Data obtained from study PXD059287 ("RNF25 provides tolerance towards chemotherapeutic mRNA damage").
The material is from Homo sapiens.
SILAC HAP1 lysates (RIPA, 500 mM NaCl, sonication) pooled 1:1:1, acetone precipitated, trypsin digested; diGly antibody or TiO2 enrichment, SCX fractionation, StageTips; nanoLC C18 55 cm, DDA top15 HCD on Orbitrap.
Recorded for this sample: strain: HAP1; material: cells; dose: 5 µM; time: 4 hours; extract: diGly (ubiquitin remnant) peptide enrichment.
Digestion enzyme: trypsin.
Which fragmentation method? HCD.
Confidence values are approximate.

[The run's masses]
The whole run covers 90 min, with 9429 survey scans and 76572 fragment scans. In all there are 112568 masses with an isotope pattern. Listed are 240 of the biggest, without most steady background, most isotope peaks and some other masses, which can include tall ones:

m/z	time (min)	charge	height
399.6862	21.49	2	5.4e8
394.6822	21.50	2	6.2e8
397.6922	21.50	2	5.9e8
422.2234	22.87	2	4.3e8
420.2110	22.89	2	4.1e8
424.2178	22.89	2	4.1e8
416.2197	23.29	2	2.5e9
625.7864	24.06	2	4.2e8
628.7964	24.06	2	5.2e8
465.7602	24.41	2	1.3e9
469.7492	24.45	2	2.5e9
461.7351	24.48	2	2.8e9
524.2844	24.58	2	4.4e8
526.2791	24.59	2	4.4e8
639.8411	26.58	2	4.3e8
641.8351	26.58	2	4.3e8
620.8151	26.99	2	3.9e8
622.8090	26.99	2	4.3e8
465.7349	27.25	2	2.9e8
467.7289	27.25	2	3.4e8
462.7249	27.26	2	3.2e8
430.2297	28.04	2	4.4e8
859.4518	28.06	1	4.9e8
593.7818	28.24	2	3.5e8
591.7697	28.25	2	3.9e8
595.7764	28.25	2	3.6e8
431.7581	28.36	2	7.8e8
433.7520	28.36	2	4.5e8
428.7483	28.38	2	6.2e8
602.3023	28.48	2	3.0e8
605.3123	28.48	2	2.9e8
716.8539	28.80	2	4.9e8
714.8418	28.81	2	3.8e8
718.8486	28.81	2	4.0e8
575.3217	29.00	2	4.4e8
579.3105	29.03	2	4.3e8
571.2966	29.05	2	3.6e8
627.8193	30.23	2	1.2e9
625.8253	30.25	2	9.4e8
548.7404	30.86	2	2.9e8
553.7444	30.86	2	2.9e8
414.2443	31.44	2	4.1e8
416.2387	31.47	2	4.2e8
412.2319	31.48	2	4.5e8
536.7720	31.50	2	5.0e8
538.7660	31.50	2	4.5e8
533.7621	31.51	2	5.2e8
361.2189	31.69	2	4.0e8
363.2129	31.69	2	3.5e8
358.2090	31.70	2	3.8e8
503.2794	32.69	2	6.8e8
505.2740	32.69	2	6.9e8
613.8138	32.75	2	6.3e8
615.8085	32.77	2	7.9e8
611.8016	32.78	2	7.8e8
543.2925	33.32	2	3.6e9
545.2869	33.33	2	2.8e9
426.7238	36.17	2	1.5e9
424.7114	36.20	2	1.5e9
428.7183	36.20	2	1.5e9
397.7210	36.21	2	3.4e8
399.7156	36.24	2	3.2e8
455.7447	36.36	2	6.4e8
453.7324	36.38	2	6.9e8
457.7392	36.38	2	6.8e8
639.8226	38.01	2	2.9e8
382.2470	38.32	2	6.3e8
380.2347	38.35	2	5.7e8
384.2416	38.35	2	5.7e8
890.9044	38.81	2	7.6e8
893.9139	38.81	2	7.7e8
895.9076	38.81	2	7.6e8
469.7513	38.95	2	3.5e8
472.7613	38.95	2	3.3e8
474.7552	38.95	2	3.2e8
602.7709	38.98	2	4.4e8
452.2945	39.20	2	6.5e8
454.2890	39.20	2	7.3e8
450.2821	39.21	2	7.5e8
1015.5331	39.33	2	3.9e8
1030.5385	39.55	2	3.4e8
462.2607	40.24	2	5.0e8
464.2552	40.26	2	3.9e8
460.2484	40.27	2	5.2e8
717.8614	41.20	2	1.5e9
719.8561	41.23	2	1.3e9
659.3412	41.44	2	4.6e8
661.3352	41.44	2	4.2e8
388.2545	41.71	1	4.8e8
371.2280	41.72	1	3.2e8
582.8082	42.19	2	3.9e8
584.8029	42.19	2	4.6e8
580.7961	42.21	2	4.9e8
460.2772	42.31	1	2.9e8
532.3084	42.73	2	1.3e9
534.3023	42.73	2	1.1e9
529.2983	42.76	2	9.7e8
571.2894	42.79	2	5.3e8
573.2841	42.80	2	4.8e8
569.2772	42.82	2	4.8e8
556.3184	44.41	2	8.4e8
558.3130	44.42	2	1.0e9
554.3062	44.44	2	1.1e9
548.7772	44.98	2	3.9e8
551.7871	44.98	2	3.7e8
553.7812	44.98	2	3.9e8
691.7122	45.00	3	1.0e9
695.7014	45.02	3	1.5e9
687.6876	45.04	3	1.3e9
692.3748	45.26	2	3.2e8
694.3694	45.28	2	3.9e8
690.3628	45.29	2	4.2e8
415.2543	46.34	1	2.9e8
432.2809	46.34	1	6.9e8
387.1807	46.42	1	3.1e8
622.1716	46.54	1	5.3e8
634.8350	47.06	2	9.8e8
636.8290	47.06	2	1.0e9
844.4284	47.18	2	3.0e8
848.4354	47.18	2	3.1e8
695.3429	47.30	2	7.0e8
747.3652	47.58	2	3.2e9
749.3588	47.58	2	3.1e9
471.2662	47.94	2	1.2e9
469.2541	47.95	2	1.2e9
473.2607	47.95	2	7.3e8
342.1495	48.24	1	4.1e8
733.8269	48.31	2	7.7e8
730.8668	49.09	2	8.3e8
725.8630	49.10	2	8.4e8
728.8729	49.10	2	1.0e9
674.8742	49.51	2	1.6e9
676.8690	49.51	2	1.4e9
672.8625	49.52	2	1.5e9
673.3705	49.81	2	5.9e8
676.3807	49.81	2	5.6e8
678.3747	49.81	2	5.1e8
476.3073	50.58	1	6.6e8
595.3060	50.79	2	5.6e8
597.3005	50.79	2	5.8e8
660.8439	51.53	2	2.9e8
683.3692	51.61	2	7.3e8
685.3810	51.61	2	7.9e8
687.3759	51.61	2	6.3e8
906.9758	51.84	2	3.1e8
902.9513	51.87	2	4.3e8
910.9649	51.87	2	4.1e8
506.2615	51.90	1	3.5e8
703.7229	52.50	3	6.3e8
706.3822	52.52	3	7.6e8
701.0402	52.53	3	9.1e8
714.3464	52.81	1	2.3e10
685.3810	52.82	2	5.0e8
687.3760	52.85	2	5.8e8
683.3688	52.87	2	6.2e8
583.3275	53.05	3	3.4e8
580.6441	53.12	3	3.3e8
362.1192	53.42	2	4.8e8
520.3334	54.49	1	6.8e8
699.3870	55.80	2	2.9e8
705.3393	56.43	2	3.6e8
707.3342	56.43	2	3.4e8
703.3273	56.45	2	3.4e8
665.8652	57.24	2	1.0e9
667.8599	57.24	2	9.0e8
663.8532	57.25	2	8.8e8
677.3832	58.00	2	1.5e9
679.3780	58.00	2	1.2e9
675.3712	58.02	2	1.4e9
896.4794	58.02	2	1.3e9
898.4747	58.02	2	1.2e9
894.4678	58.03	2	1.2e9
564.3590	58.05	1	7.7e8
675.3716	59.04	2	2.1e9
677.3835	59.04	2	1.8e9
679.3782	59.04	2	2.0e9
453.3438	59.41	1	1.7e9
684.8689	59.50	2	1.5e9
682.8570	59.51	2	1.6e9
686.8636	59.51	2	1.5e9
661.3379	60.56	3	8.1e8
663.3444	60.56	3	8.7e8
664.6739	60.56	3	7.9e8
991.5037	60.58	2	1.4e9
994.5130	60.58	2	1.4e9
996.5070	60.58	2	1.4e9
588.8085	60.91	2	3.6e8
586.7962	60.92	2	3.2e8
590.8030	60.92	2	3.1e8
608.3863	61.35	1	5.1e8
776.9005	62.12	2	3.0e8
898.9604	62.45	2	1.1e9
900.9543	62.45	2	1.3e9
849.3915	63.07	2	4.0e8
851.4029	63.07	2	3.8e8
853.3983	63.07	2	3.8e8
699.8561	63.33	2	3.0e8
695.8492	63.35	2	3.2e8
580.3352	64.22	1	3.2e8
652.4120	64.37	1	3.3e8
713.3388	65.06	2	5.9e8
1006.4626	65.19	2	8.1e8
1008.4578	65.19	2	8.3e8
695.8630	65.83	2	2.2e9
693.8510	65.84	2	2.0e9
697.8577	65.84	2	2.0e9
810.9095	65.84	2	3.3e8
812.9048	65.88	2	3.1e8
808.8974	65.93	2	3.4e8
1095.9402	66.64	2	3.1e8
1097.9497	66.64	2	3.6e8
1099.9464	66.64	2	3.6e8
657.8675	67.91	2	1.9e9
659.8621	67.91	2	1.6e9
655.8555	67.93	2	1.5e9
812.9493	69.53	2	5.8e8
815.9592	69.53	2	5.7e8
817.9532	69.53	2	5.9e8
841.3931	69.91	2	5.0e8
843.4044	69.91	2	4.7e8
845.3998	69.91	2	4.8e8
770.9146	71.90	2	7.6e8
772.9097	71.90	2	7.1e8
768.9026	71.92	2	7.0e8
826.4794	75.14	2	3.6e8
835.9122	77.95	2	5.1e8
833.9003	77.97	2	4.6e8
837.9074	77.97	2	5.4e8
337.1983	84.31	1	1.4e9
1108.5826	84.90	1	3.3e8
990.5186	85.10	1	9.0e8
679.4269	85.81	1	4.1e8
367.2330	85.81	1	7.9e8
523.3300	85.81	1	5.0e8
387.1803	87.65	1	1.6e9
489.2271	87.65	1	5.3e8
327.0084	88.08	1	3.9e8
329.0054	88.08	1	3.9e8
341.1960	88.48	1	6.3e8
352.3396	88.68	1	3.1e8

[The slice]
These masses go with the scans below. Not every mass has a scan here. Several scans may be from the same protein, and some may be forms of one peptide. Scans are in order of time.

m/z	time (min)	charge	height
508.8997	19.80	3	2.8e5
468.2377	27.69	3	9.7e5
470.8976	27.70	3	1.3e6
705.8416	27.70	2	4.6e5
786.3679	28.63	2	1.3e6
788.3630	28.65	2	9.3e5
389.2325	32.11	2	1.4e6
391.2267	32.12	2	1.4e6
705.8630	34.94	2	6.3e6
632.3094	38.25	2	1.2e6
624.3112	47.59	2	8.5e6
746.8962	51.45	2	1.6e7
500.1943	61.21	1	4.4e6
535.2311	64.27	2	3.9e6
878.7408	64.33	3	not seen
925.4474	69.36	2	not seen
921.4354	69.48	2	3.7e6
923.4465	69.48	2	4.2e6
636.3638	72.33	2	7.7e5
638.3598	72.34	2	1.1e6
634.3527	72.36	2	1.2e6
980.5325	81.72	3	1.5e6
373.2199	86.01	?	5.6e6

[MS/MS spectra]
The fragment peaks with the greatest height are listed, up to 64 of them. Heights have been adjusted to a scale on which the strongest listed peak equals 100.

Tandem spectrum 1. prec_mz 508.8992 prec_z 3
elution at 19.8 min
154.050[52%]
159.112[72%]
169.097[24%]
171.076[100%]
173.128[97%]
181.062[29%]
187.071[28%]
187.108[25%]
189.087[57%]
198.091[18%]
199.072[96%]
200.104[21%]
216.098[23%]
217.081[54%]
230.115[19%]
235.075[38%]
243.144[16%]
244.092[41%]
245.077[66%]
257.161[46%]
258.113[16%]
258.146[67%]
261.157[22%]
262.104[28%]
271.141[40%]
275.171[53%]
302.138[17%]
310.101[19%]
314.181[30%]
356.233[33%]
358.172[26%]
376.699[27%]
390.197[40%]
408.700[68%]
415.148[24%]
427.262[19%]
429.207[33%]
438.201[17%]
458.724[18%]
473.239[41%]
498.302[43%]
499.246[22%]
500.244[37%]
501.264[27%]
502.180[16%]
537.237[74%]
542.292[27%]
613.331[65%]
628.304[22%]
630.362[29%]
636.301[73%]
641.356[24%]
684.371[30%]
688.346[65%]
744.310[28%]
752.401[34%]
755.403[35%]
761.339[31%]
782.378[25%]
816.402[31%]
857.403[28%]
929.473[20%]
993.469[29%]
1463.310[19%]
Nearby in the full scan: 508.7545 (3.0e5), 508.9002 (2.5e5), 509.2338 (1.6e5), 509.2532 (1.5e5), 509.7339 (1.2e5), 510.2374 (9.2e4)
Rank 1: ESESVDK(+114.04)VM(+15.99)DQK
Est. probability: 99%
Close rivals: -
Protein: Heterogeneous nuclear ribonucleoprotein D0 (HNRNPD, Q14103)
Peaks accounted for: 199.072 -> b2-H2O | 537.237 -> y4 | 636.301 -> y5 | 258.146 -> y2-NH3 | 189.087 -> a2 | 217.081 -> b2 | 275.171 -> y2 | 257.161 -> y2-H2O | 390.197 -> y3 | 993.469 -> y7 | 415.148 -> b4-H2O | 929.473 -> y7-CH4SO

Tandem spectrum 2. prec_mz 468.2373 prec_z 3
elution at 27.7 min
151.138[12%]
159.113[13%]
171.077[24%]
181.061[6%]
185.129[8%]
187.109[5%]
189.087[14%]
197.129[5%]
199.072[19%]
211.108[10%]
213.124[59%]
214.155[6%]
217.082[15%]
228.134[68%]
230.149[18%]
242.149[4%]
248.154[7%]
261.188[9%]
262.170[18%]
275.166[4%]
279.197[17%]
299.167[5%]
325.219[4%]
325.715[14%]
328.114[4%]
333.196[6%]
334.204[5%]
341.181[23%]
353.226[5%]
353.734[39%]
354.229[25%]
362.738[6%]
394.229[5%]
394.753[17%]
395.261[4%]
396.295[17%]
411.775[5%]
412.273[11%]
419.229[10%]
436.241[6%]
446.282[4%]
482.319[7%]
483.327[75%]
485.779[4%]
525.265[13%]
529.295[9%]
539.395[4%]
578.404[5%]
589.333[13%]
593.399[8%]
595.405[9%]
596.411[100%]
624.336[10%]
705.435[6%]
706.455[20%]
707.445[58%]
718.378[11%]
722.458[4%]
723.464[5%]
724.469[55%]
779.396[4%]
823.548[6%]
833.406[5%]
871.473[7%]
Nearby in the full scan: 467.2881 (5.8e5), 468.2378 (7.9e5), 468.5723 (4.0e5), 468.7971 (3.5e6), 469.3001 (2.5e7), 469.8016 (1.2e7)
Rank 1: ESESVDK(+4.03)VMDQK(+4.03)
Est. probability: 99%
Close rivals: -
Protein: Heterogeneous nuclear ribonucleoprotein D0 (HNRNPD, Q14103)
Peaks accounted for: 199.072 -> b2-H2O | 262.170 -> y2-NH3 | 279.197 -> y2 | 217.082 -> b2 | 189.087 -> a2 | 525.265 -> y4 | 151.138 -> y1 | 624.336 -> y5 | 261.188 -> y2-H2O | 529.295 -> y9++ | 871.473 -> y7 | 436.241 -> y7++ | 394.229 -> y3 | 485.779 -> y8++ | 328.114 -> b3-H2O

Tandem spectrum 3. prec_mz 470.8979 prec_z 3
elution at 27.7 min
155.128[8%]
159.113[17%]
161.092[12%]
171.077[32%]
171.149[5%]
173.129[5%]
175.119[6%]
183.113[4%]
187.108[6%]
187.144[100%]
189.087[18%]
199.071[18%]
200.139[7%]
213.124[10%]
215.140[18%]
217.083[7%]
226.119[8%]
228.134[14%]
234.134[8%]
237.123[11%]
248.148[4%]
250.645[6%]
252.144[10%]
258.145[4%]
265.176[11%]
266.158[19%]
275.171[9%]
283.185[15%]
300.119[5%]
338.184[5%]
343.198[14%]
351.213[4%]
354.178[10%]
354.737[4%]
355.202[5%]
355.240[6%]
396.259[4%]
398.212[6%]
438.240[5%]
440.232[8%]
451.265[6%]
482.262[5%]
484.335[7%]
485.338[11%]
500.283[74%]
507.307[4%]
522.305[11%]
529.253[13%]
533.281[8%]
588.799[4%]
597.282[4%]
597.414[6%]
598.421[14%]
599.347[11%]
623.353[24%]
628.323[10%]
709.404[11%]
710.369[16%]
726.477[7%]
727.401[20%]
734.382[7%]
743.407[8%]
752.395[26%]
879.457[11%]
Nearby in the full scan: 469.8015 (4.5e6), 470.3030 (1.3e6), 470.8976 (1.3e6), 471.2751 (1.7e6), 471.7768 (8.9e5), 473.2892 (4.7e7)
Against scan 2, the neutral mass is about 7.98 Da heavier. Shared peaks include scan 2's b2. Shifted by that mass, divided by the ion's charge: scan 2's y7 to 879.457, y7++ to 440.232, y9++ to 533.281.
Rank 1: ESESVDK(+8.01)VMDQK(+8.01)
Est. probability: 99%
Close rivals: -
Protein: Heterogeneous nuclear ribonucleoprotein D0 (HNRNPD, Q14103)
Peaks accounted for: 266.158 -> y2-NH3 | 199.071 -> b2-H2O | 189.087 -> a2 | 283.185 -> y2 | 529.253 -> y4 | 265.176 -> y2-H2O | 879.457 -> y7 | 628.323 -> y5 | 155.128 -> y1 | 440.232 -> y7++ | 533.281 -> y9++ | 217.083 -> b2 | 398.212 -> y3 | 588.799 -> y10-H2O++

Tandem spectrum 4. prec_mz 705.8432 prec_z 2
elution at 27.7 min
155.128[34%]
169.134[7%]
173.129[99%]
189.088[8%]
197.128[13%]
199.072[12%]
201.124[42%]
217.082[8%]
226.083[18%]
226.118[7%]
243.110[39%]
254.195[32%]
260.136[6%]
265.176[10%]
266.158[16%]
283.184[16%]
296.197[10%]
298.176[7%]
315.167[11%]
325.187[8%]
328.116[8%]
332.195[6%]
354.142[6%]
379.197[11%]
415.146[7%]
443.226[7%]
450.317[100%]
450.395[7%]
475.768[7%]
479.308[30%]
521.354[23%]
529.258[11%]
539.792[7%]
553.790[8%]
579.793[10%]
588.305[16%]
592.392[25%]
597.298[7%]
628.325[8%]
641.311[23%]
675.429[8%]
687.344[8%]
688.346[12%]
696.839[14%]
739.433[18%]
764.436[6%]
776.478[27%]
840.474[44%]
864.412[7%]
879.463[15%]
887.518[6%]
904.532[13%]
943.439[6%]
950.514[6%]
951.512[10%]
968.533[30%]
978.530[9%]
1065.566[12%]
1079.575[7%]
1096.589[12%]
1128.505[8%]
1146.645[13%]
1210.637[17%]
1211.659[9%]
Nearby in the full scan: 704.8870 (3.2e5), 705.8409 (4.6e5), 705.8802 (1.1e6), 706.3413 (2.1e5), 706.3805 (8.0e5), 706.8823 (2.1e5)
The same neutral mass as scan 3, in a different charge state and at about the same time. The peaks in common include scan 3's b2, y1, y2, y4, y5 and y7.
Rank 1: ESESVDK(+8.01)VMDQK(+8.01)
Est. probability: 99%
Close rivals: -
Protein: Heterogeneous nuclear ribonucleoprotein D0 (HNRNPD, Q14103)
Peaks accounted for: 155.128 -> y1 | 266.158 -> y2-NH3 | 283.184 -> y2 | 879.463 -> y7 | 696.839 -> precursor-H2O++ | 1065.566 -> y9 | 199.072 -> b2-H2O | 529.258 -> y4 | 265.176 -> y2-H2O | 978.530 -> y8 | 628.325 -> y5 | 189.088 -> a2 | 217.082 -> b2 | 1128.505 -> b10 | 328.116 -> b3-H2O | 415.146 -> b4-H2O | 764.436 -> y6

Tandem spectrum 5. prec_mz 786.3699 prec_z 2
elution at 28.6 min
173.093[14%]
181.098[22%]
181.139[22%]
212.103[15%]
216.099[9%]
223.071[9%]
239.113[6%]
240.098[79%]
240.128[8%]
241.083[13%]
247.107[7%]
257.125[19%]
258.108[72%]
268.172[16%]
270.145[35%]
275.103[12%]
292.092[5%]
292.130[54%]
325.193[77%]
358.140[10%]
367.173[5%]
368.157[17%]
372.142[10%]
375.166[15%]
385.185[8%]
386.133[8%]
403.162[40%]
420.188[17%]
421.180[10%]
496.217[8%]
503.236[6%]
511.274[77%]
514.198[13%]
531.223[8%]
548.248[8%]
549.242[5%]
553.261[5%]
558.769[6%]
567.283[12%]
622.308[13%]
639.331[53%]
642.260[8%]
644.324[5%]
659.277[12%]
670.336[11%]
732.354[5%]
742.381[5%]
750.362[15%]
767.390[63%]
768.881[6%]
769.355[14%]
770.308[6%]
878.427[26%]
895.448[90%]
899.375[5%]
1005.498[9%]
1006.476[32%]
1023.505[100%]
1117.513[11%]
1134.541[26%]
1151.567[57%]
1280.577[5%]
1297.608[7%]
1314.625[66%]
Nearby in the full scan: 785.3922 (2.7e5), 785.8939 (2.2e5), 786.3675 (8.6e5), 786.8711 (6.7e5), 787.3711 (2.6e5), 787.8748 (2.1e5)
Rank 1: EQYQQQQQWGSR(+6.02)
Est. probability: 99%
Close rivals: -
Protein: Heterogeneous nuclear ribonucleoprotein D0 (HNRNPD, Q14103)
Peaks accounted for: 1023.505 -> y8 | 895.448 -> y7 | 240.098 -> b2-H2O | 325.193 -> y3 | 511.274 -> y4 | 258.108 -> b2 | 1314.625 -> y10 | 767.390 -> y6 | 1151.567 -> y9 | 292.130 -> internal QY | 639.331 -> y5 | 403.162 -> b3-H2O | 1006.476 -> y8-NH3 | 1134.541 -> y9-NH3 | 878.427 -> y7-NH3 | 181.139 -> y1 | 257.125 -> internal QQ | 420.188 -> internal QYQ | 268.172 -> y2 | 750.362 -> y6-NH3 | 241.083 -> b2-NH3 | 622.308 -> y5-NH3 | 567.283 -> y9-H2O++ | 659.277 -> b5-H2O | 1005.498 -> y8-H2O | 531.223 -> b4-H2O | 385.185 -> internal QQQ | 548.248 -> internal QYQQ | 1297.608 -> y10-NH3

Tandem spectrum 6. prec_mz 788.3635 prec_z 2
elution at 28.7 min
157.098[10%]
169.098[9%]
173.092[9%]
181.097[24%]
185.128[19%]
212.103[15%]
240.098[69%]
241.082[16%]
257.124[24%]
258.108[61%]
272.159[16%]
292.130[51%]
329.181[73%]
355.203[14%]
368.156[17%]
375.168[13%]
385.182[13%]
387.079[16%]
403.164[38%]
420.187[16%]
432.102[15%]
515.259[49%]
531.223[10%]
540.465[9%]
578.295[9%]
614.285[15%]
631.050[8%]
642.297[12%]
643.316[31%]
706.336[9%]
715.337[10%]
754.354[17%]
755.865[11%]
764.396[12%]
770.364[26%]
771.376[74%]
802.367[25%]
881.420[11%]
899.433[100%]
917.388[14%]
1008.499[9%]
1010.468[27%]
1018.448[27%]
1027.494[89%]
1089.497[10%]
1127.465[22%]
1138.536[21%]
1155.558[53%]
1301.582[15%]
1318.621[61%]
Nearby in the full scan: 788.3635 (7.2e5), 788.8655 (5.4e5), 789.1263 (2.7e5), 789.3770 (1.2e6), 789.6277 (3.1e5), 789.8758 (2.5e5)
Compared with scan 5, the neutral mass is about 3.99 Da heavier. Recurring here: scan 5's b2. Moved by the same mass: scan 5's y1 to 185.128, y2 to 272.159, y3 to 329.181, y4 to 515.259, y5 to 643.316.
Rank 1: EQYQQQQQWGSR(+10.01)
Est. probability: 99%
Close rivals: -
Protein: Heterogeneous nuclear ribonucleoprotein D0 (HNRNPD, Q14103)
Peaks accounted for: 899.433 -> y7 | 1027.494 -> y8 | 771.376 -> y6 | 329.181 -> y3 | 240.098 -> b2-H2O | 1318.621 -> y10 | 258.108 -> b2 | 1155.558 -> y9 | 292.130 -> internal QY | 515.259 -> y4 | 403.164 -> b3-H2O | 643.316 -> y5 | 1010.468 -> y8-NH3 | 257.124 -> internal QQ | 1138.536 -> y9-NH3 | 185.128 -> y1 | 754.354 -> y6-NH3 | 272.159 -> y2 | 420.187 -> internal QYQ | 241.082 -> b2-NH3 | 1301.582 -> y10-NH3 | 385.182 -> internal QQQ | 881.420 -> y7-H2O | 531.223 -> b4-H2O

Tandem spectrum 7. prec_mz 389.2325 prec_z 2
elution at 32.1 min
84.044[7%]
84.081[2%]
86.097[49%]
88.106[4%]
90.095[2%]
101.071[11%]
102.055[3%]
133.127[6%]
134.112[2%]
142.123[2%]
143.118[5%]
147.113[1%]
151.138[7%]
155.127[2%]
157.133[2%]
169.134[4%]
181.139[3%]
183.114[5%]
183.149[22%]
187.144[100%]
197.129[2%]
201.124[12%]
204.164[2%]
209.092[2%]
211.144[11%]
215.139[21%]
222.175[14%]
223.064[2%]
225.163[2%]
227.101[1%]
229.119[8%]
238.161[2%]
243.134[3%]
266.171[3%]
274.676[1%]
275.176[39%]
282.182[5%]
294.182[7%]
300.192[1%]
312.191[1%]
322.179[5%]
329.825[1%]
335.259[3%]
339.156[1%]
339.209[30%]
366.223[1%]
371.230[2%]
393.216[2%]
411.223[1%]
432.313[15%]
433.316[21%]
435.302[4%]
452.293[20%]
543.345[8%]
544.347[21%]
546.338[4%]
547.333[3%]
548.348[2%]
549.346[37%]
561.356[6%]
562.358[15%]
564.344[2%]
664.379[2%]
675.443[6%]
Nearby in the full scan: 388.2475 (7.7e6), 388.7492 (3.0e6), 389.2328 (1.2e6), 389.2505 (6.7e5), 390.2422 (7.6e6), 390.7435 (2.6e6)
Rank 1: LDPITGR(+6.02)
Est. probability: 99%
Close rivals: -
Protein: Heterogeneous nuclear ribonucleoprotein D0 (HNRNPD, Q14103)
Peaks accounted for: 86.097 -> Imm-L/I | 275.176 -> y5++ | 549.346 -> y5 | 339.209 -> y3 | 452.293 -> y4 | 201.124 -> a2 | 229.119 -> b2 | 294.182 -> internal PIT-H2O | 322.179 -> y3-NH3 | 266.171 -> y5-H2O++ | 181.139 -> y1 | 664.379 -> y6 | 238.161 -> y2 | 312.191 -> internal PIT

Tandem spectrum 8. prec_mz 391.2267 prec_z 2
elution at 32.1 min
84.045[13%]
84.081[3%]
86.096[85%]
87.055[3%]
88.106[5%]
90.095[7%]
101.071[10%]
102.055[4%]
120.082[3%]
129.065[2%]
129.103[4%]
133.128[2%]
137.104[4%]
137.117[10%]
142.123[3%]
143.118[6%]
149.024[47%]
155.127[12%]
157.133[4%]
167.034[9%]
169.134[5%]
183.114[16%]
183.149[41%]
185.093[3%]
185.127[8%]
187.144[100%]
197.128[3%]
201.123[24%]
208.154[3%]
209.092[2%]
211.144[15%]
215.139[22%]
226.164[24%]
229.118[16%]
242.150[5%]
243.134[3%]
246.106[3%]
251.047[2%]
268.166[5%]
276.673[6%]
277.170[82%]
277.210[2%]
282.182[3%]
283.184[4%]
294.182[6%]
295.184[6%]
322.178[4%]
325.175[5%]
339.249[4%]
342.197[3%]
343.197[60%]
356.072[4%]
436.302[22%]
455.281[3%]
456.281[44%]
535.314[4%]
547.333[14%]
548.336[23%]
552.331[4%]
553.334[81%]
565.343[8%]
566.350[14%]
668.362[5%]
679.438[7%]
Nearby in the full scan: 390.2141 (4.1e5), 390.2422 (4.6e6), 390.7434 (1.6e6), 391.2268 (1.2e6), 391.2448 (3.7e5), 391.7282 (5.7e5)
Compared with scan 7, the neutral mass is about 3.99 Da heavier. The peaks in common include that scan's b2. Shifted by that mass: scan 7's y1 to 185.127, y2 to 242.150, y3 to 343.197, y4 to 456.281, y5 to 553.334.
Rank 1: LDPITGR(+10.01)
Est. probability: 99%
Close rivals: -
Protein: Heterogeneous nuclear ribonucleoprotein D0 (HNRNPD, Q14103)
Peaks accounted for: 187.144 -> internal IT-CO | 86.096 -> Imm-L/I | 277.170 -> y5++ | 553.334 -> y5 | 343.197 -> y3 | 456.281 -> y4 | 183.149 -> internal PI-CO | 201.123 -> a2 | 215.139 -> internal IT | 229.118 -> b2 | 211.144 -> internal PI | 185.127 -> y1 | 668.362 -> y6 | 268.166 -> y5-H2O++ | 242.150 -> y2 | 197.128 -> internal IT-H2O

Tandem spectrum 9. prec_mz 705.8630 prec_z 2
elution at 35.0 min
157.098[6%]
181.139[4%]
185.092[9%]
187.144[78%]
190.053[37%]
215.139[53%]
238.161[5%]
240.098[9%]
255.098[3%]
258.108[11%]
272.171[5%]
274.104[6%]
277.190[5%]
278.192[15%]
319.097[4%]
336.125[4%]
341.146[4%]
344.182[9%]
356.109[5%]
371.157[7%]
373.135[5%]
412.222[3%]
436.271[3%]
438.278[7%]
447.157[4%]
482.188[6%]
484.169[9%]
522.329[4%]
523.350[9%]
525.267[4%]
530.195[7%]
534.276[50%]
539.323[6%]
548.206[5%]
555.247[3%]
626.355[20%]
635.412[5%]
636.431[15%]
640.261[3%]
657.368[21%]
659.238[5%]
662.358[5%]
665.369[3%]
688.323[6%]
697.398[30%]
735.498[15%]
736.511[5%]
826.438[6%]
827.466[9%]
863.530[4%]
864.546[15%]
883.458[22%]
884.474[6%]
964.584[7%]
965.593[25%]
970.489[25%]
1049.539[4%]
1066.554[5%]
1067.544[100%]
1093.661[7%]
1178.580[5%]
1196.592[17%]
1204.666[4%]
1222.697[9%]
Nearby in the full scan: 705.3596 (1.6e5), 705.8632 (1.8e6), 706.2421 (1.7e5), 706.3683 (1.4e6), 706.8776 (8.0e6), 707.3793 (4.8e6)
Rank 1: TLEPSGEASTSLGR(+6.02)
Est. probability: 99%
Close rivals: -
Protein: BLOC-2 complex member HPS6 (HPS6, Q86YV9)
Peaks accounted for: 1067.544 -> y11 | 187.144 -> a2 | 215.139 -> b2 | 534.276 -> y11++ | 697.398 -> y7 | 970.489 -> y10 | 883.458 -> y9 | 626.355 -> y6 | 1196.592 -> y12 | 258.108 -> internal GEA | 344.182 -> b3 | 185.092 -> internal PS | 240.098 -> internal GEA-H2O | 438.278 -> y4 | 371.157 -> internal EPSG | 826.438 -> y8 | 157.098 -> internal PS-CO | 274.104 -> internal SGE | 539.323 -> y5 | 1178.580 -> y12-H2O | 238.161 -> y2 | 181.139 -> y1 | 525.267 -> y11-H2O++ | 1049.539 -> y11-H2O

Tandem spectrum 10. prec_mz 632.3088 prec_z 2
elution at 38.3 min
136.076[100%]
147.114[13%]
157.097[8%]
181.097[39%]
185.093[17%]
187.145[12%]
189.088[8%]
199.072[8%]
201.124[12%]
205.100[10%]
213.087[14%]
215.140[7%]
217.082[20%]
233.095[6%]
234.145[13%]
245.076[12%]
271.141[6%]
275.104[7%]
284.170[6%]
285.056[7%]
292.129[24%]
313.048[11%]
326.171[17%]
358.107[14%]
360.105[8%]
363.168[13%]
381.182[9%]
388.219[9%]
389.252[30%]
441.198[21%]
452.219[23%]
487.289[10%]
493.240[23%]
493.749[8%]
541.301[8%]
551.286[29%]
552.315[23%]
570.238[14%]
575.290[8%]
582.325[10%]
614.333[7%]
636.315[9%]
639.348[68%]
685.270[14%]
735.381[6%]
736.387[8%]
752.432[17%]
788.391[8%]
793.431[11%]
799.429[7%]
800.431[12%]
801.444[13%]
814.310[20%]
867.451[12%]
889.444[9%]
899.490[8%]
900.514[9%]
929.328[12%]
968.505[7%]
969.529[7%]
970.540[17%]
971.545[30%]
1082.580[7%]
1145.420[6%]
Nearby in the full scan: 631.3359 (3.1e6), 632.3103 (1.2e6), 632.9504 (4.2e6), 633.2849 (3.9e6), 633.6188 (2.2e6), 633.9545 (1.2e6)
Rank 1: C[+125.0477]EIK[+114.0429]VAM[+15.9949]SK
Est. probability: 90%
Close rivals: -
Protein: Heterogeneous nuclear ribonucleoprotein D0 (HNRNPD, Q14103)
Peaks accounted for: 551.286 -> y5 | 452.219 -> y4 | 358.107 -> b2 | 363.168 -> y3-H2O | 234.145 -> y2 | 147.114 -> y1 | 793.431 -> y6 | 487.289 -> y5-CH4SO | 388.219 -> y4-CH4SO | 381.182 -> y3

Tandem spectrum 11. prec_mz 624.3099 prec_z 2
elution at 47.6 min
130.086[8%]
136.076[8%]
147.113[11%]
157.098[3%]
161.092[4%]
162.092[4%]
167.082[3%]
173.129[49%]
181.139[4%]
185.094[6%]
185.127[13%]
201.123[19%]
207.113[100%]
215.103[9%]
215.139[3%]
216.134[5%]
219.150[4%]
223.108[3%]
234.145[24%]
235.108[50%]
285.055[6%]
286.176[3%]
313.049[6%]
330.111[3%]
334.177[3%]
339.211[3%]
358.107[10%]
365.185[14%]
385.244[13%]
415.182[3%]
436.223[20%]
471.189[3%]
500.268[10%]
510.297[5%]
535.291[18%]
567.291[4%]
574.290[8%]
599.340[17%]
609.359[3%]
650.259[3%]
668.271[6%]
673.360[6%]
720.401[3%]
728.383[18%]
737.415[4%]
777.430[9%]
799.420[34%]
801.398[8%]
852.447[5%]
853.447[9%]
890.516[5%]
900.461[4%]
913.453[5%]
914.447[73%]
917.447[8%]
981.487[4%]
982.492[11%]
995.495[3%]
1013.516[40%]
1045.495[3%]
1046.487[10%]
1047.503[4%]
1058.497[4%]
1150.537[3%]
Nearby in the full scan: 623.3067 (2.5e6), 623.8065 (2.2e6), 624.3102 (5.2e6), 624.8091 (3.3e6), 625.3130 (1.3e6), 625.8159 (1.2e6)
Against scan 10, the neutral mass is about 16.00 Da lighter. Recurring here: that scan's b2, y1 and y2. Moved by the same mass: scan 10's y3 to 365.185, y4 to 436.223, y5 to 535.291, y6 to 777.430.
Rank 1: C[+125.0477]EIK[+114.0429]VAMSK
Est. probability: 90%
Close rivals: -
Protein: Heterogeneous nuclear ribonucleoprotein D0 (HNRNPD, Q14103)
Peaks accounted for: 234.145 -> y2 | 436.223 -> y4 | 535.291 -> y5 | 365.185 -> y3 | 147.113 -> y1 | 358.107 -> b2 | 777.430 -> y6 | 130.086 -> y1-NH3 | 890.516 -> y7 | 216.134 -> y2-H2O | 330.111 -> a2 | 471.189 -> b3

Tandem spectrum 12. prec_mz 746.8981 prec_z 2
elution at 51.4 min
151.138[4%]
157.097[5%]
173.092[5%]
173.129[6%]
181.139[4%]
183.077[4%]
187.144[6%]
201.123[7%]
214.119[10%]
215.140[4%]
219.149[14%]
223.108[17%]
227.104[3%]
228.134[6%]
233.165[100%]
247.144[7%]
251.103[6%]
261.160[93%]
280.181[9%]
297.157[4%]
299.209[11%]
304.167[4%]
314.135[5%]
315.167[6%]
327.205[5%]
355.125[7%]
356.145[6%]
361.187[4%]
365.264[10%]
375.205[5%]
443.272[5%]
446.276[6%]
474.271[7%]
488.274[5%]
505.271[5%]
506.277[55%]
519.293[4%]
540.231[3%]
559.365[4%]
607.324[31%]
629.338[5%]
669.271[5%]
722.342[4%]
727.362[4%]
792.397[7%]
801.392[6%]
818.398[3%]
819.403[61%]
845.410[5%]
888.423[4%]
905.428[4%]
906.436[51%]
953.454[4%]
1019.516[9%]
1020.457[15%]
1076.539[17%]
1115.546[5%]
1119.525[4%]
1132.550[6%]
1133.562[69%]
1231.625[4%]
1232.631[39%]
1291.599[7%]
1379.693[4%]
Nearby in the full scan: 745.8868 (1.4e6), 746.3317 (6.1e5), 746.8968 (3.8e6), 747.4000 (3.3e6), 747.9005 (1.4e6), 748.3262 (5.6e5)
Rank 1: IFVGGLSPDTPEEK(+4.03)
Est. probability: 99%
Close rivals: -
Protein: Heterogeneous nuclear ribonucleoprotein D0 (HNRNPD, Q14103)
Peaks accounted for: 233.165 -> a2 | 261.160 -> b2 | 1133.562 -> y11 | 819.403 -> y7 | 506.277 -> y4 | 906.436 -> y8 | 1232.631 -> y12 | 607.324 -> y5 | 1076.539 -> y10 | 219.149 -> internal FV-CO | 214.119 -> internal VGG | 280.181 -> y2 | 1019.516 -> y9 | 201.123 -> internal LS | 474.271 -> b5 | 247.144 -> internal FV | 173.129 -> internal LS-CO | 228.134 -> internal GGL | 801.392 -> y7-H2O | 446.276 -> a5 | 315.167 -> internal GGLS | 356.145 -> internal PEE | 1115.546 -> y11-H2O | 157.097 -> internal VG | 669.271 -> internal PDTPEE | 327.205 -> internal VGGL | 314.135 -> internal PDT | 888.423 -> y8-H2O | 151.138 -> y1 | 1379.693 -> y13 | 304.167 -> internal FVG | 361.187 -> internal FVGG | 540.231 -> internal PDTPE | 227.104 -> internal PE

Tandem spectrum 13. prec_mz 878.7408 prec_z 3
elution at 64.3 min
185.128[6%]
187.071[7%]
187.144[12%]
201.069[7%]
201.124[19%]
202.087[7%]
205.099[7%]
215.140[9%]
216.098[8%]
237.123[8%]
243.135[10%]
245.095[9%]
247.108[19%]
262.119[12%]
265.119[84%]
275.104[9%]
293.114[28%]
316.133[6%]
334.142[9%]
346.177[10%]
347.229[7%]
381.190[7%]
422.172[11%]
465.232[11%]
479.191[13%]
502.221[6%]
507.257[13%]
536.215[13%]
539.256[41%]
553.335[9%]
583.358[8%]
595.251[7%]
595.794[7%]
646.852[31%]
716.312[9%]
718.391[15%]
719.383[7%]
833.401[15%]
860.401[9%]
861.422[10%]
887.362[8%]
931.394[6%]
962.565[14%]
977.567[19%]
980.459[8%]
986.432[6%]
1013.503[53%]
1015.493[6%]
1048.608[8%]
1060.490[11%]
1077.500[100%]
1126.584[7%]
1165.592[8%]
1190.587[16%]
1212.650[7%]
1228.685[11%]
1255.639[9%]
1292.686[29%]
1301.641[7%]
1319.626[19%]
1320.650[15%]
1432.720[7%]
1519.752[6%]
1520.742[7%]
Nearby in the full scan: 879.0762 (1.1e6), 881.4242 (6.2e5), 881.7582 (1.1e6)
Rank 1: EYFGGFGEVESIELPM(+15.99)DNK(+114.04)TNK
Est. probability: 80%
Close rivals: EYFGGFGEVESIELPM(+15.99)DNKTNK(+114.04), probability 15%
Localization is not certain.
Protein: Heterogeneous nuclear ribonucleoprotein D0 (HNRNPD, Q14103)
Peaks accounted for, assuming the first: 1077.500 -> y8 | 265.119 -> a2 | 1013.503 -> y8-CH4SO | 539.256 -> y8++ | 293.114 -> b2 | 1319.626 -> y10 | 201.124 -> internal SI | 1190.587 -> y9 | 833.401 -> y6 | 718.391 -> y5 | 507.257 -> y8-CH4SO++ | 479.191 -> b4-H2O | 536.215 -> b5-H2O | 262.119 -> internal FGG | 422.172 -> b3-H2O | 1060.490 -> y8-NH3 | 243.135 -> internal IE | 275.104 -> b2-H2O | 245.095 -> internal PM(+15.99) | 215.140 -> internal IE-CO | 1255.639 -> y10-CH4SO | 334.142 -> internal FGE | 887.362 -> b8 | 216.098 -> internal TN | 980.459 -> y7 | 595.794 -> y9++ | 205.099 -> internal FG | 1432.720 -> y11 | 1126.584 -> y9-CH4SO | 187.071 -> internal GE | 1301.641 -> y10-H2O | 1519.752 -> y12 | 986.432 -> b9 | 316.133 -> internal FGE-H2O

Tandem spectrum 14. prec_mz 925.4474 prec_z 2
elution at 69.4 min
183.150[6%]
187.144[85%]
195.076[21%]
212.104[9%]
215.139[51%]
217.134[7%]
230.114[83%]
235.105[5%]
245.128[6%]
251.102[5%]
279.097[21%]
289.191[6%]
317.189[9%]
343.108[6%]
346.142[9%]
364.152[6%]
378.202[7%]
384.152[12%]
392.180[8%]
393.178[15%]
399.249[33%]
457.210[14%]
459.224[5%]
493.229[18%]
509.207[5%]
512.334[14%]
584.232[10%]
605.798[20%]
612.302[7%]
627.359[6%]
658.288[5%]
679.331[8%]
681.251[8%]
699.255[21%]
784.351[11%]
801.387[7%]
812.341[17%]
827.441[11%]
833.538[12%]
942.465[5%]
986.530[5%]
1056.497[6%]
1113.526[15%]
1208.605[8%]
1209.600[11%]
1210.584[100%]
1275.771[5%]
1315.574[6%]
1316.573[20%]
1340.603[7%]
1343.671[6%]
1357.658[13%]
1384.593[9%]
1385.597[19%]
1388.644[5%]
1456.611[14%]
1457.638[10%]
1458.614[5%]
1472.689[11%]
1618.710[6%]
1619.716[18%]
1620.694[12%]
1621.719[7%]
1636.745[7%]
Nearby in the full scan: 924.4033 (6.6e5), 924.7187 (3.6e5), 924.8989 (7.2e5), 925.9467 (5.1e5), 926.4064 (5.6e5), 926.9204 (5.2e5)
Rank 1: TLYDFPGNDAEDLPFK(+8.01)
Est. probability: 99%
Close rivals: -
Protein: Crk-like protein (CRKL, P46109)
Peaks accounted for: 1210.584 -> y11 | 187.144 -> a2 | 215.139 -> b2 | 399.249 -> y3 | 279.097 -> internal YD | 605.798 -> y11++ | 493.229 -> b4 | 1113.526 -> y10 | 512.334 -> y4 | 1357.658 -> y12 | 384.152 -> internal PGND | 827.441 -> y7 | 1472.689 -> y13 | 584.232 -> internal PGNDAE | 392.180 -> internal LYD | 679.331 -> y12++ | 217.134 -> internal FP-CO | 378.202 -> b3 | 1056.497 -> y9 | 627.359 -> y5 | 1618.710 -> y14-NH3 | 245.128 -> internal FP | 251.102 -> internal YD-CO | 942.465 -> y8

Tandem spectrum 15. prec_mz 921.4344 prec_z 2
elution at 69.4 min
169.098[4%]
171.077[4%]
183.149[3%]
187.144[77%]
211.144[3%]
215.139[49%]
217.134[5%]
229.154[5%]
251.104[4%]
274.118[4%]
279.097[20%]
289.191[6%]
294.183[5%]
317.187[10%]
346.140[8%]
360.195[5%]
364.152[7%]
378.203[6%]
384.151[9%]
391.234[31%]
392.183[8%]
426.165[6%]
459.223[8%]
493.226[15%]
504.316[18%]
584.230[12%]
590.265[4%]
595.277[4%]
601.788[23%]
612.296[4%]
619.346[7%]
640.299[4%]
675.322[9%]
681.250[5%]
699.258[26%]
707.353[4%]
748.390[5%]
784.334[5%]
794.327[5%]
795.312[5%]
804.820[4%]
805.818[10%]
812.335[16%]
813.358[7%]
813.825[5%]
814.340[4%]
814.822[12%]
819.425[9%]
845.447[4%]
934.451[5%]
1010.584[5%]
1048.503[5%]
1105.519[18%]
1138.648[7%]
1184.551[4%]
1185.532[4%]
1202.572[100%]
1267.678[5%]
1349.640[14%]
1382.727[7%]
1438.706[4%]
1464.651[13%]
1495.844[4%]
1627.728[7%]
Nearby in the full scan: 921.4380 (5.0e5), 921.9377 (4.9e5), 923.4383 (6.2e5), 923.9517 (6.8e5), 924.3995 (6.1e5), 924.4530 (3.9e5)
Relative to scan 14, this peptide measures about 8.03 Da lighter. Shared peaks include that scan's b2, b3 and b4. Shifted by that mass: scan 14's y3 to 391.234, y4 to 504.316, y5 to 619.346, y7 to 819.425, y8 to 934.451.
Rank 1: TLYDFPGNDAEDLPFK
Est. probability: 99%
Close rivals: -
Protein: Crk-like protein (CRKL, P46109)
Peaks accounted for: 1202.572 -> y11 | 187.144 -> a2 | 215.139 -> b2 | 391.234 -> y3 | 601.788 -> y11++ | 279.097 -> internal YD | 504.316 -> y4 | 1105.519 -> y10 | 493.226 -> b4 | 1349.640 -> y12 | 1464.651 -> y13 | 584.230 -> internal PGNDAE | 819.425 -> y7 | 675.322 -> y12++ | 384.151 -> internal PGND | 392.183 -> internal LYD | 459.223 -> y8-NH3++ | 1627.728 -> y14 | 619.346 -> y5 | 426.165 -> internal YDF | 378.203 -> b3 | 934.451 -> y8 | 1048.503 -> y9 | 294.183 -> y2 | 748.390 -> y6 | 360.195 -> b3-H2O | 1184.551 -> y11-H2O | 1185.532 -> y11-NH3 | 251.104 -> internal YD-CO | 640.299 -> b5 | 183.149 -> internal LP-CO | 211.144 -> internal LP

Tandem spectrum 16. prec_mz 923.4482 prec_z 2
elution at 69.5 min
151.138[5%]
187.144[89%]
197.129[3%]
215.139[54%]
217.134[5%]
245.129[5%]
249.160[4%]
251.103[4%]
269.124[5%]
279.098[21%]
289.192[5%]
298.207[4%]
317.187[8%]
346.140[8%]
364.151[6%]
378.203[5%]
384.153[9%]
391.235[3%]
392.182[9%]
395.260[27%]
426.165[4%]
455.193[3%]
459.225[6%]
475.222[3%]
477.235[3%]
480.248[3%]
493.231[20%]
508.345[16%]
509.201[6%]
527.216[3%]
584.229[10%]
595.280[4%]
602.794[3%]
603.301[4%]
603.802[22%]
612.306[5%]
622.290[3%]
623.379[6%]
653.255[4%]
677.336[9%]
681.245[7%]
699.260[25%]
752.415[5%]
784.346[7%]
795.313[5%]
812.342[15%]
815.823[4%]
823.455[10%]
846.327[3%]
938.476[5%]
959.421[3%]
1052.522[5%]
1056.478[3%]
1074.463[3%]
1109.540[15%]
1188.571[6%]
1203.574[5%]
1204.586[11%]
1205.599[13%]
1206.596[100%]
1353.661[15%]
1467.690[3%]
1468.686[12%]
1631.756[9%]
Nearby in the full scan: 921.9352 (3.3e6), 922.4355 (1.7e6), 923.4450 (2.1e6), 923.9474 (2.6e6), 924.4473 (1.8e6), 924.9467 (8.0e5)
Relative to scan 15, the neutral mass is about 4.03 Da heavier. Recurring here: that scan's b2, b3 and b4. Moved by the same mass: scan 15's y2 to 298.207, y3 to 395.260, y4 to 508.345, y6 to 752.415, y7 to 823.455.
Rank 1: TLYDFPGNDAEDLPFK(+4.03)
Est. probability: 99%
Close rivals: -
Protein: Crk-like protein (CRKL, P46109)
Peaks accounted for: 1206.596 -> y11 | 187.144 -> a2 | 215.139 -> b2 | 395.260 -> y3 | 603.802 -> y11++ | 279.098 -> internal YD | 493.231 -> b4 | 508.345 -> y4 | 1353.661 -> y12 | 1109.540 -> y10 | 1468.686 -> y13 | 584.229 -> internal PGNDAE | 823.455 -> y7 | 1631.756 -> y14 | 384.153 -> internal PGND | 392.182 -> internal LYD | 677.336 -> y12++ | 151.138 -> y1 | 245.129 -> internal FP | 938.476 -> y8 | 1052.522 -> y9 | 378.203 -> b3 | 217.134 -> internal FP-CO | 752.415 -> y6 | 269.124 -> internal PGN | 251.103 -> internal YD-CO | 298.207 -> y2 | 426.165 -> internal YDF | 475.222 -> b4-H2O | 622.290 -> b5-H2O | 197.129 -> b2-H2O | 455.193 -> internal PGNDA

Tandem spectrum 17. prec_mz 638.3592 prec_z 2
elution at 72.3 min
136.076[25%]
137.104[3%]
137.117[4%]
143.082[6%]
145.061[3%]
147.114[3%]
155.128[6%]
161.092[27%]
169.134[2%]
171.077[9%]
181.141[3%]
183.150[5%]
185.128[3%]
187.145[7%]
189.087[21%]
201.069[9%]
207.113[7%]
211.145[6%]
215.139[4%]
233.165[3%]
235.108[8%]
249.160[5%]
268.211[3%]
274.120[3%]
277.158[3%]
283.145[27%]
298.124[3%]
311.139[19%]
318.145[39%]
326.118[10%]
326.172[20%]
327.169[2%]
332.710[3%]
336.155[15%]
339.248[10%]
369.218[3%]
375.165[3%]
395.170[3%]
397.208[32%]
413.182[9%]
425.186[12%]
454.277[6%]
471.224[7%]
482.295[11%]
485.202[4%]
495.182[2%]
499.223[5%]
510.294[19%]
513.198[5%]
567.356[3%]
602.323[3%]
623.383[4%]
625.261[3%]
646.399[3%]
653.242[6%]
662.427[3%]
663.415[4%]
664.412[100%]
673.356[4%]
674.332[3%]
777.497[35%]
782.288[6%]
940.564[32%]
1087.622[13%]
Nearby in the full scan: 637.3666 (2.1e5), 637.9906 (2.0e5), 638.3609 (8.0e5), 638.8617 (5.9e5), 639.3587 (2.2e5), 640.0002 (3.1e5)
Rank 1: TSFYLPLDAIK(+8.01)
Est. probability: 99%
Close rivals: -
Protein: Ras association domain-containing protein 5 (RASSF5, Q8WWW0)
Peaks accounted for: 664.412 -> y6 | 318.145 -> b3-H2O | 777.497 -> y7 | 940.564 -> y8 | 397.208 -> internal PLDA | 283.145 -> internal FY-CO | 161.092 -> a2 | 136.076 -> Imm-Y | 189.087 -> b2 | 326.172 -> internal PLD | 510.294 -> internal PLDAI | 311.139 -> internal FY | 336.155 -> b3 | 1087.622 -> y9 | 339.248 -> y3 | 171.077 -> b2-H2O | 235.108 -> internal SF | 207.113 -> internal SF-CO | 471.224 -> a4 | 155.128 -> y1 | 454.277 -> y4 | 211.145 -> internal LP | 183.150 -> internal LP-CO | 499.223 -> b4 | 137.117 -> y1-H2O | 567.356 -> y5 | 646.399 -> y6-H2O | 268.211 -> y2 | 332.710 -> y6++ | 185.128 -> internal AI

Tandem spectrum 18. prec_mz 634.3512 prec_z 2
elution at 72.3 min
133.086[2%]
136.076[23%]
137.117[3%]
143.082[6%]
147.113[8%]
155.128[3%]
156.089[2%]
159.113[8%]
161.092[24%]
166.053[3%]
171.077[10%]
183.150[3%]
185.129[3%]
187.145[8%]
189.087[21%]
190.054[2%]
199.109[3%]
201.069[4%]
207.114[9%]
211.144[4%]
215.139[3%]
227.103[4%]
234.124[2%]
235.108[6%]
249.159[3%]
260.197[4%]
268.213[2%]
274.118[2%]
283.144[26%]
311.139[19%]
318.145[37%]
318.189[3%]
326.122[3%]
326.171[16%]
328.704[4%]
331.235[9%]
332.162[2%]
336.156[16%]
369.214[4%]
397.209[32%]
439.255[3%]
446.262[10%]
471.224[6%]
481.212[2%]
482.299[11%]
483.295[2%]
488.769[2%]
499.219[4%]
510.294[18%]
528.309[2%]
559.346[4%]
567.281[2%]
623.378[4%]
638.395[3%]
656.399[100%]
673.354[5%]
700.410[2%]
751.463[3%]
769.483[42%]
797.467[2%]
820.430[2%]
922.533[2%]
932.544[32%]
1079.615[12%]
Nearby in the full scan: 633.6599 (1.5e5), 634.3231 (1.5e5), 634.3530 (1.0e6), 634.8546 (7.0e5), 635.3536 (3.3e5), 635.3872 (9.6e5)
Against scan 17, this peptide measures about 8.02 Da lighter. Shared peaks include scan 17's b2, b3 and b4. Shifted by that mass: scan 17's y1 to 147.113, y2 to 260.197, y3 to 331.235, y4 to 446.262, y5 to 559.346.
Rank 1: TSFYLPLDAIK
Est. probability: 99%
Close rivals: -
Protein: Ras association domain-containing protein 5 (RASSF5, Q8WWW0)
Peaks accounted for: 656.399 -> y6 | 769.483 -> y7 | 318.145 -> b3-H2O | 932.544 -> y8 | 397.209 -> internal PLDA | 283.144 -> internal FY-CO | 161.092 -> a2 | 136.076 -> Imm-Y | 189.087 -> b2 | 311.139 -> internal FY | 510.294 -> internal PLDAI | 326.171 -> internal PLD | 336.156 -> b3 | 1079.615 -> y9 | 171.077 -> b2-H2O | 446.262 -> y4 | 331.235 -> y3 | 207.114 -> internal SF-CO | 147.113 -> y1 | 471.224 -> a4 | 235.108 -> internal SF | 499.219 -> b4 | 260.197 -> y2 | 211.144 -> internal LP | 328.704 -> y6++ | 559.346 -> y5 | 183.150 -> internal LP-CO | 185.129 -> internal AI | 638.395 -> y6-H2O | 439.255 -> internal LPLD | 481.212 -> b4-H2O

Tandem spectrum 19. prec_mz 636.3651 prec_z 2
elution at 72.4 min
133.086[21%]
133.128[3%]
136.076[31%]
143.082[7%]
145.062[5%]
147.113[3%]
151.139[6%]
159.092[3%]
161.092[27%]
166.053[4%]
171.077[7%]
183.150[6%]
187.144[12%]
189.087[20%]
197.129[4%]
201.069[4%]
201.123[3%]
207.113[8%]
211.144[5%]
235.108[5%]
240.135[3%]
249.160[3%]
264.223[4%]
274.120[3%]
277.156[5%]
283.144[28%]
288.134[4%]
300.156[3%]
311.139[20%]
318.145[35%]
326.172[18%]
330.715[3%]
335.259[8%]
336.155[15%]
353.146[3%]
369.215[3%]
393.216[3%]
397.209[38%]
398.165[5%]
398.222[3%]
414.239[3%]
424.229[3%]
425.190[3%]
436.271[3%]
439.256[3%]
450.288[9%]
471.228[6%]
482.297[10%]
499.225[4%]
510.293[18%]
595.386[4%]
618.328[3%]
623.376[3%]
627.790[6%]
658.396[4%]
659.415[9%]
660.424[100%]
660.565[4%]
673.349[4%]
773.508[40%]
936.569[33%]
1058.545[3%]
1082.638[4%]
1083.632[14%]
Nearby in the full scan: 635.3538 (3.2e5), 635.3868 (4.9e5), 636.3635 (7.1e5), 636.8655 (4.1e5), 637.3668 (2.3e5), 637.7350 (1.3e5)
Relative to scan 18, the neutral mass is about 4.03 Da heavier. Shared peaks include that scan's b2, b3 and b4. Shifted by that mass: that scan's y1 to 151.139, y2 to 264.223, y3 to 335.259, y4 to 450.288, y6 to 660.424.
Rank 1: TSFYLPLDAIK(+4.03)
Est. probability: 99%
Close rivals: -
Protein: Ras association domain-containing protein 5 (RASSF5, Q8WWW0)
Peaks accounted for: 660.424 -> y6 | 773.508 -> y7 | 397.209 -> internal PLDA | 318.145 -> b3-H2O | 936.569 -> y8 | 136.076 -> Imm-Y | 283.144 -> internal FY-CO | 161.092 -> a2 | 311.139 -> internal FY | 189.087 -> b2 | 510.293 -> internal PLDAI | 326.172 -> internal PLD | 336.155 -> b3 | 1083.632 -> y9 | 450.288 -> y4 | 207.113 -> internal SF-CO | 335.259 -> y3 | 171.077 -> b2-H2O | 471.228 -> a4 | 183.150 -> internal LP-CO | 151.139 -> y1 | 211.144 -> internal LP | 277.156 -> internal YL | 235.108 -> internal SF | 499.225 -> b4 | 264.223 -> y2 | 133.128 -> y1-H2O | 249.160 -> internal YL-CO | 439.256 -> internal LPLD | 330.715 -> y6++ | 300.156 -> internal LDA

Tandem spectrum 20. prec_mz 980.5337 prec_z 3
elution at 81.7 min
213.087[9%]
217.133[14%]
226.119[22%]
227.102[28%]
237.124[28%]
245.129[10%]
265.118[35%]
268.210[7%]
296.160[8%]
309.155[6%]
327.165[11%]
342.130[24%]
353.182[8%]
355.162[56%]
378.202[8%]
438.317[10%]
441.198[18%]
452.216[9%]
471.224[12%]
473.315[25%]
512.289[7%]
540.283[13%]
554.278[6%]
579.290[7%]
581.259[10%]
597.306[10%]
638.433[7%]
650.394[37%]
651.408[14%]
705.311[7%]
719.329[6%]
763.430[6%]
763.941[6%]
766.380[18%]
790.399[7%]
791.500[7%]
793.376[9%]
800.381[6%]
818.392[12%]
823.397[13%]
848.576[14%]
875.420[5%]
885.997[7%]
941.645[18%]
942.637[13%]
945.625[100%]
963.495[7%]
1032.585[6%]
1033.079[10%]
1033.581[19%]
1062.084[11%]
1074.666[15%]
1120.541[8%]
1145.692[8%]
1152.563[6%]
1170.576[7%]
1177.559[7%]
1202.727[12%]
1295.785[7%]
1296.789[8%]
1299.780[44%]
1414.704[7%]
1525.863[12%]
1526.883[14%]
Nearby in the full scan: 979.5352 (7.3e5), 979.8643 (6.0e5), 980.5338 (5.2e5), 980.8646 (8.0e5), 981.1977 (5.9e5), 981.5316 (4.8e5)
Rank 1: TYLPDEVGPPTPFPEPGAEPPLTVGLLK(+8.01)
Est. probability: 90%
Close rivals: -
Protein: BLOC-2 complex member HPS6 (HPS6, Q86YV9)
Peaks accounted for: 945.625 -> y9 | 355.162 -> internal EPGA | 1299.780 -> y13 | 650.394 -> y13++ | 265.118 -> b2 | 237.124 -> a2 | 227.102 -> internal PE | 473.315 -> y9++ | 342.130 -> internal PDE | 226.119 -> internal PGA | 1033.581 -> y20++ M+1 | 441.198 -> internal PDEV | 1074.666 -> y10 | 217.133 -> internal PF-CO | 848.576 -> y8 | 540.283 -> internal PPTPF | 1202.727 -> y12 | 1525.863 -> y15 | 471.224 -> internal PFPE | 818.392 -> b7 | 245.129 -> internal PF | 1033.079 -> y20++ | 581.259 -> internal PEPGAE | 438.317 -> y4 | 452.216 -> internal PEPGA | 213.087 -> internal PD | 378.202 -> b3 | 296.160 -> internal PPT | 353.182 -> internal GPPT | 1145.692 -> y11 | 268.210 -> y2 | 1414.704 -> b13 | 1170.576 -> b11 | 638.433 -> y6 | 790.399 -> a7 | 1152.563 -> b11-H2O | 800.381 -> b7-H2O | 763.430 -> y15++ | 719.329 -> b6 | 875.420 -> b8

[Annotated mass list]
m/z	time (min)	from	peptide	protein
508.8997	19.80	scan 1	ESESVDK(+114.04)VM(+15.99)DQK	HNRNPD
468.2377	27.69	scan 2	ESESVDK(+4.03)VMDQK(+4.03)	HNRNPD
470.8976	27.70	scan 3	ESESVDK(+8.01)VMDQK(+8.01)	HNRNPD
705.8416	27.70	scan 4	ESESVDK(+8.01)VMDQK(+8.01)	HNRNPD
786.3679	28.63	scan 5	EQYQQQQQWGSR(+6.02)	HNRNPD
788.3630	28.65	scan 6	EQYQQQQQWGSR(+10.01)	HNRNPD
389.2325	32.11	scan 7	LDPITGR(+6.02)	HNRNPD
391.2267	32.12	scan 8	LDPITGR(+10.01)	HNRNPD
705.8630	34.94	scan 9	TLEPSGEASTSLGR(+6.02)	HPS6
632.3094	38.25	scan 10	C[+125.0477]EIK[+114.0429]VAM[+15.9949]SK	HNRNPD
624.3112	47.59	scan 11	C[+125.0477]EIK[+114.0429]VAMSK	HNRNPD
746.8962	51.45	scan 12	IFVGGLSPDTPEEK(+4.03)	HNRNPD
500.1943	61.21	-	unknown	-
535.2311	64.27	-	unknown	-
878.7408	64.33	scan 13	EYFGGFGEVESIELPM(+15.99)DNK(+114.04)TNK (site uncertain)	HNRNPD
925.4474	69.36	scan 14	TLYDFPGNDAEDLPFK(+8.01)	CRKL
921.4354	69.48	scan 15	TLYDFPGNDAEDLPFK	CRKL
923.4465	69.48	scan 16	TLYDFPGNDAEDLPFK(+4.03)	CRKL
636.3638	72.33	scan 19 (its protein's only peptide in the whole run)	TSFYLPLDAIK(+4.03)	RASSF5 (rests on one peptide)
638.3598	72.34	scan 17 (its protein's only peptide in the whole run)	TSFYLPLDAIK(+8.01)	RASSF5 (rests on one peptide)
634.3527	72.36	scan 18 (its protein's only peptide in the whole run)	TSFYLPLDAIK	RASSF5 (rests on one peptide)
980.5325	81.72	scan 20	TYLPDEVGPPTPFPEPGAEPPLTVGLLK(+8.01)	HPS6
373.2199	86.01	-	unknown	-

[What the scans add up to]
- Scans 1, 2, 3, 4, 5, 6, 7, 8, 10, 11, 12 and 13: 6 peptides of Heterogeneous nuclear ribonucleoprotein D0 (HNRNPD, Q14103). These scans cover residues 130-136, 147-158, 184-197, 200-221 and 252-272 of its 355 residues.
- Scans 9 and 20: 2 peptides of BLOC-2 complex member HPS6 (HPS6, Q86YV9). These scans cover residues 167-180 and 710-737 of its 775 residues.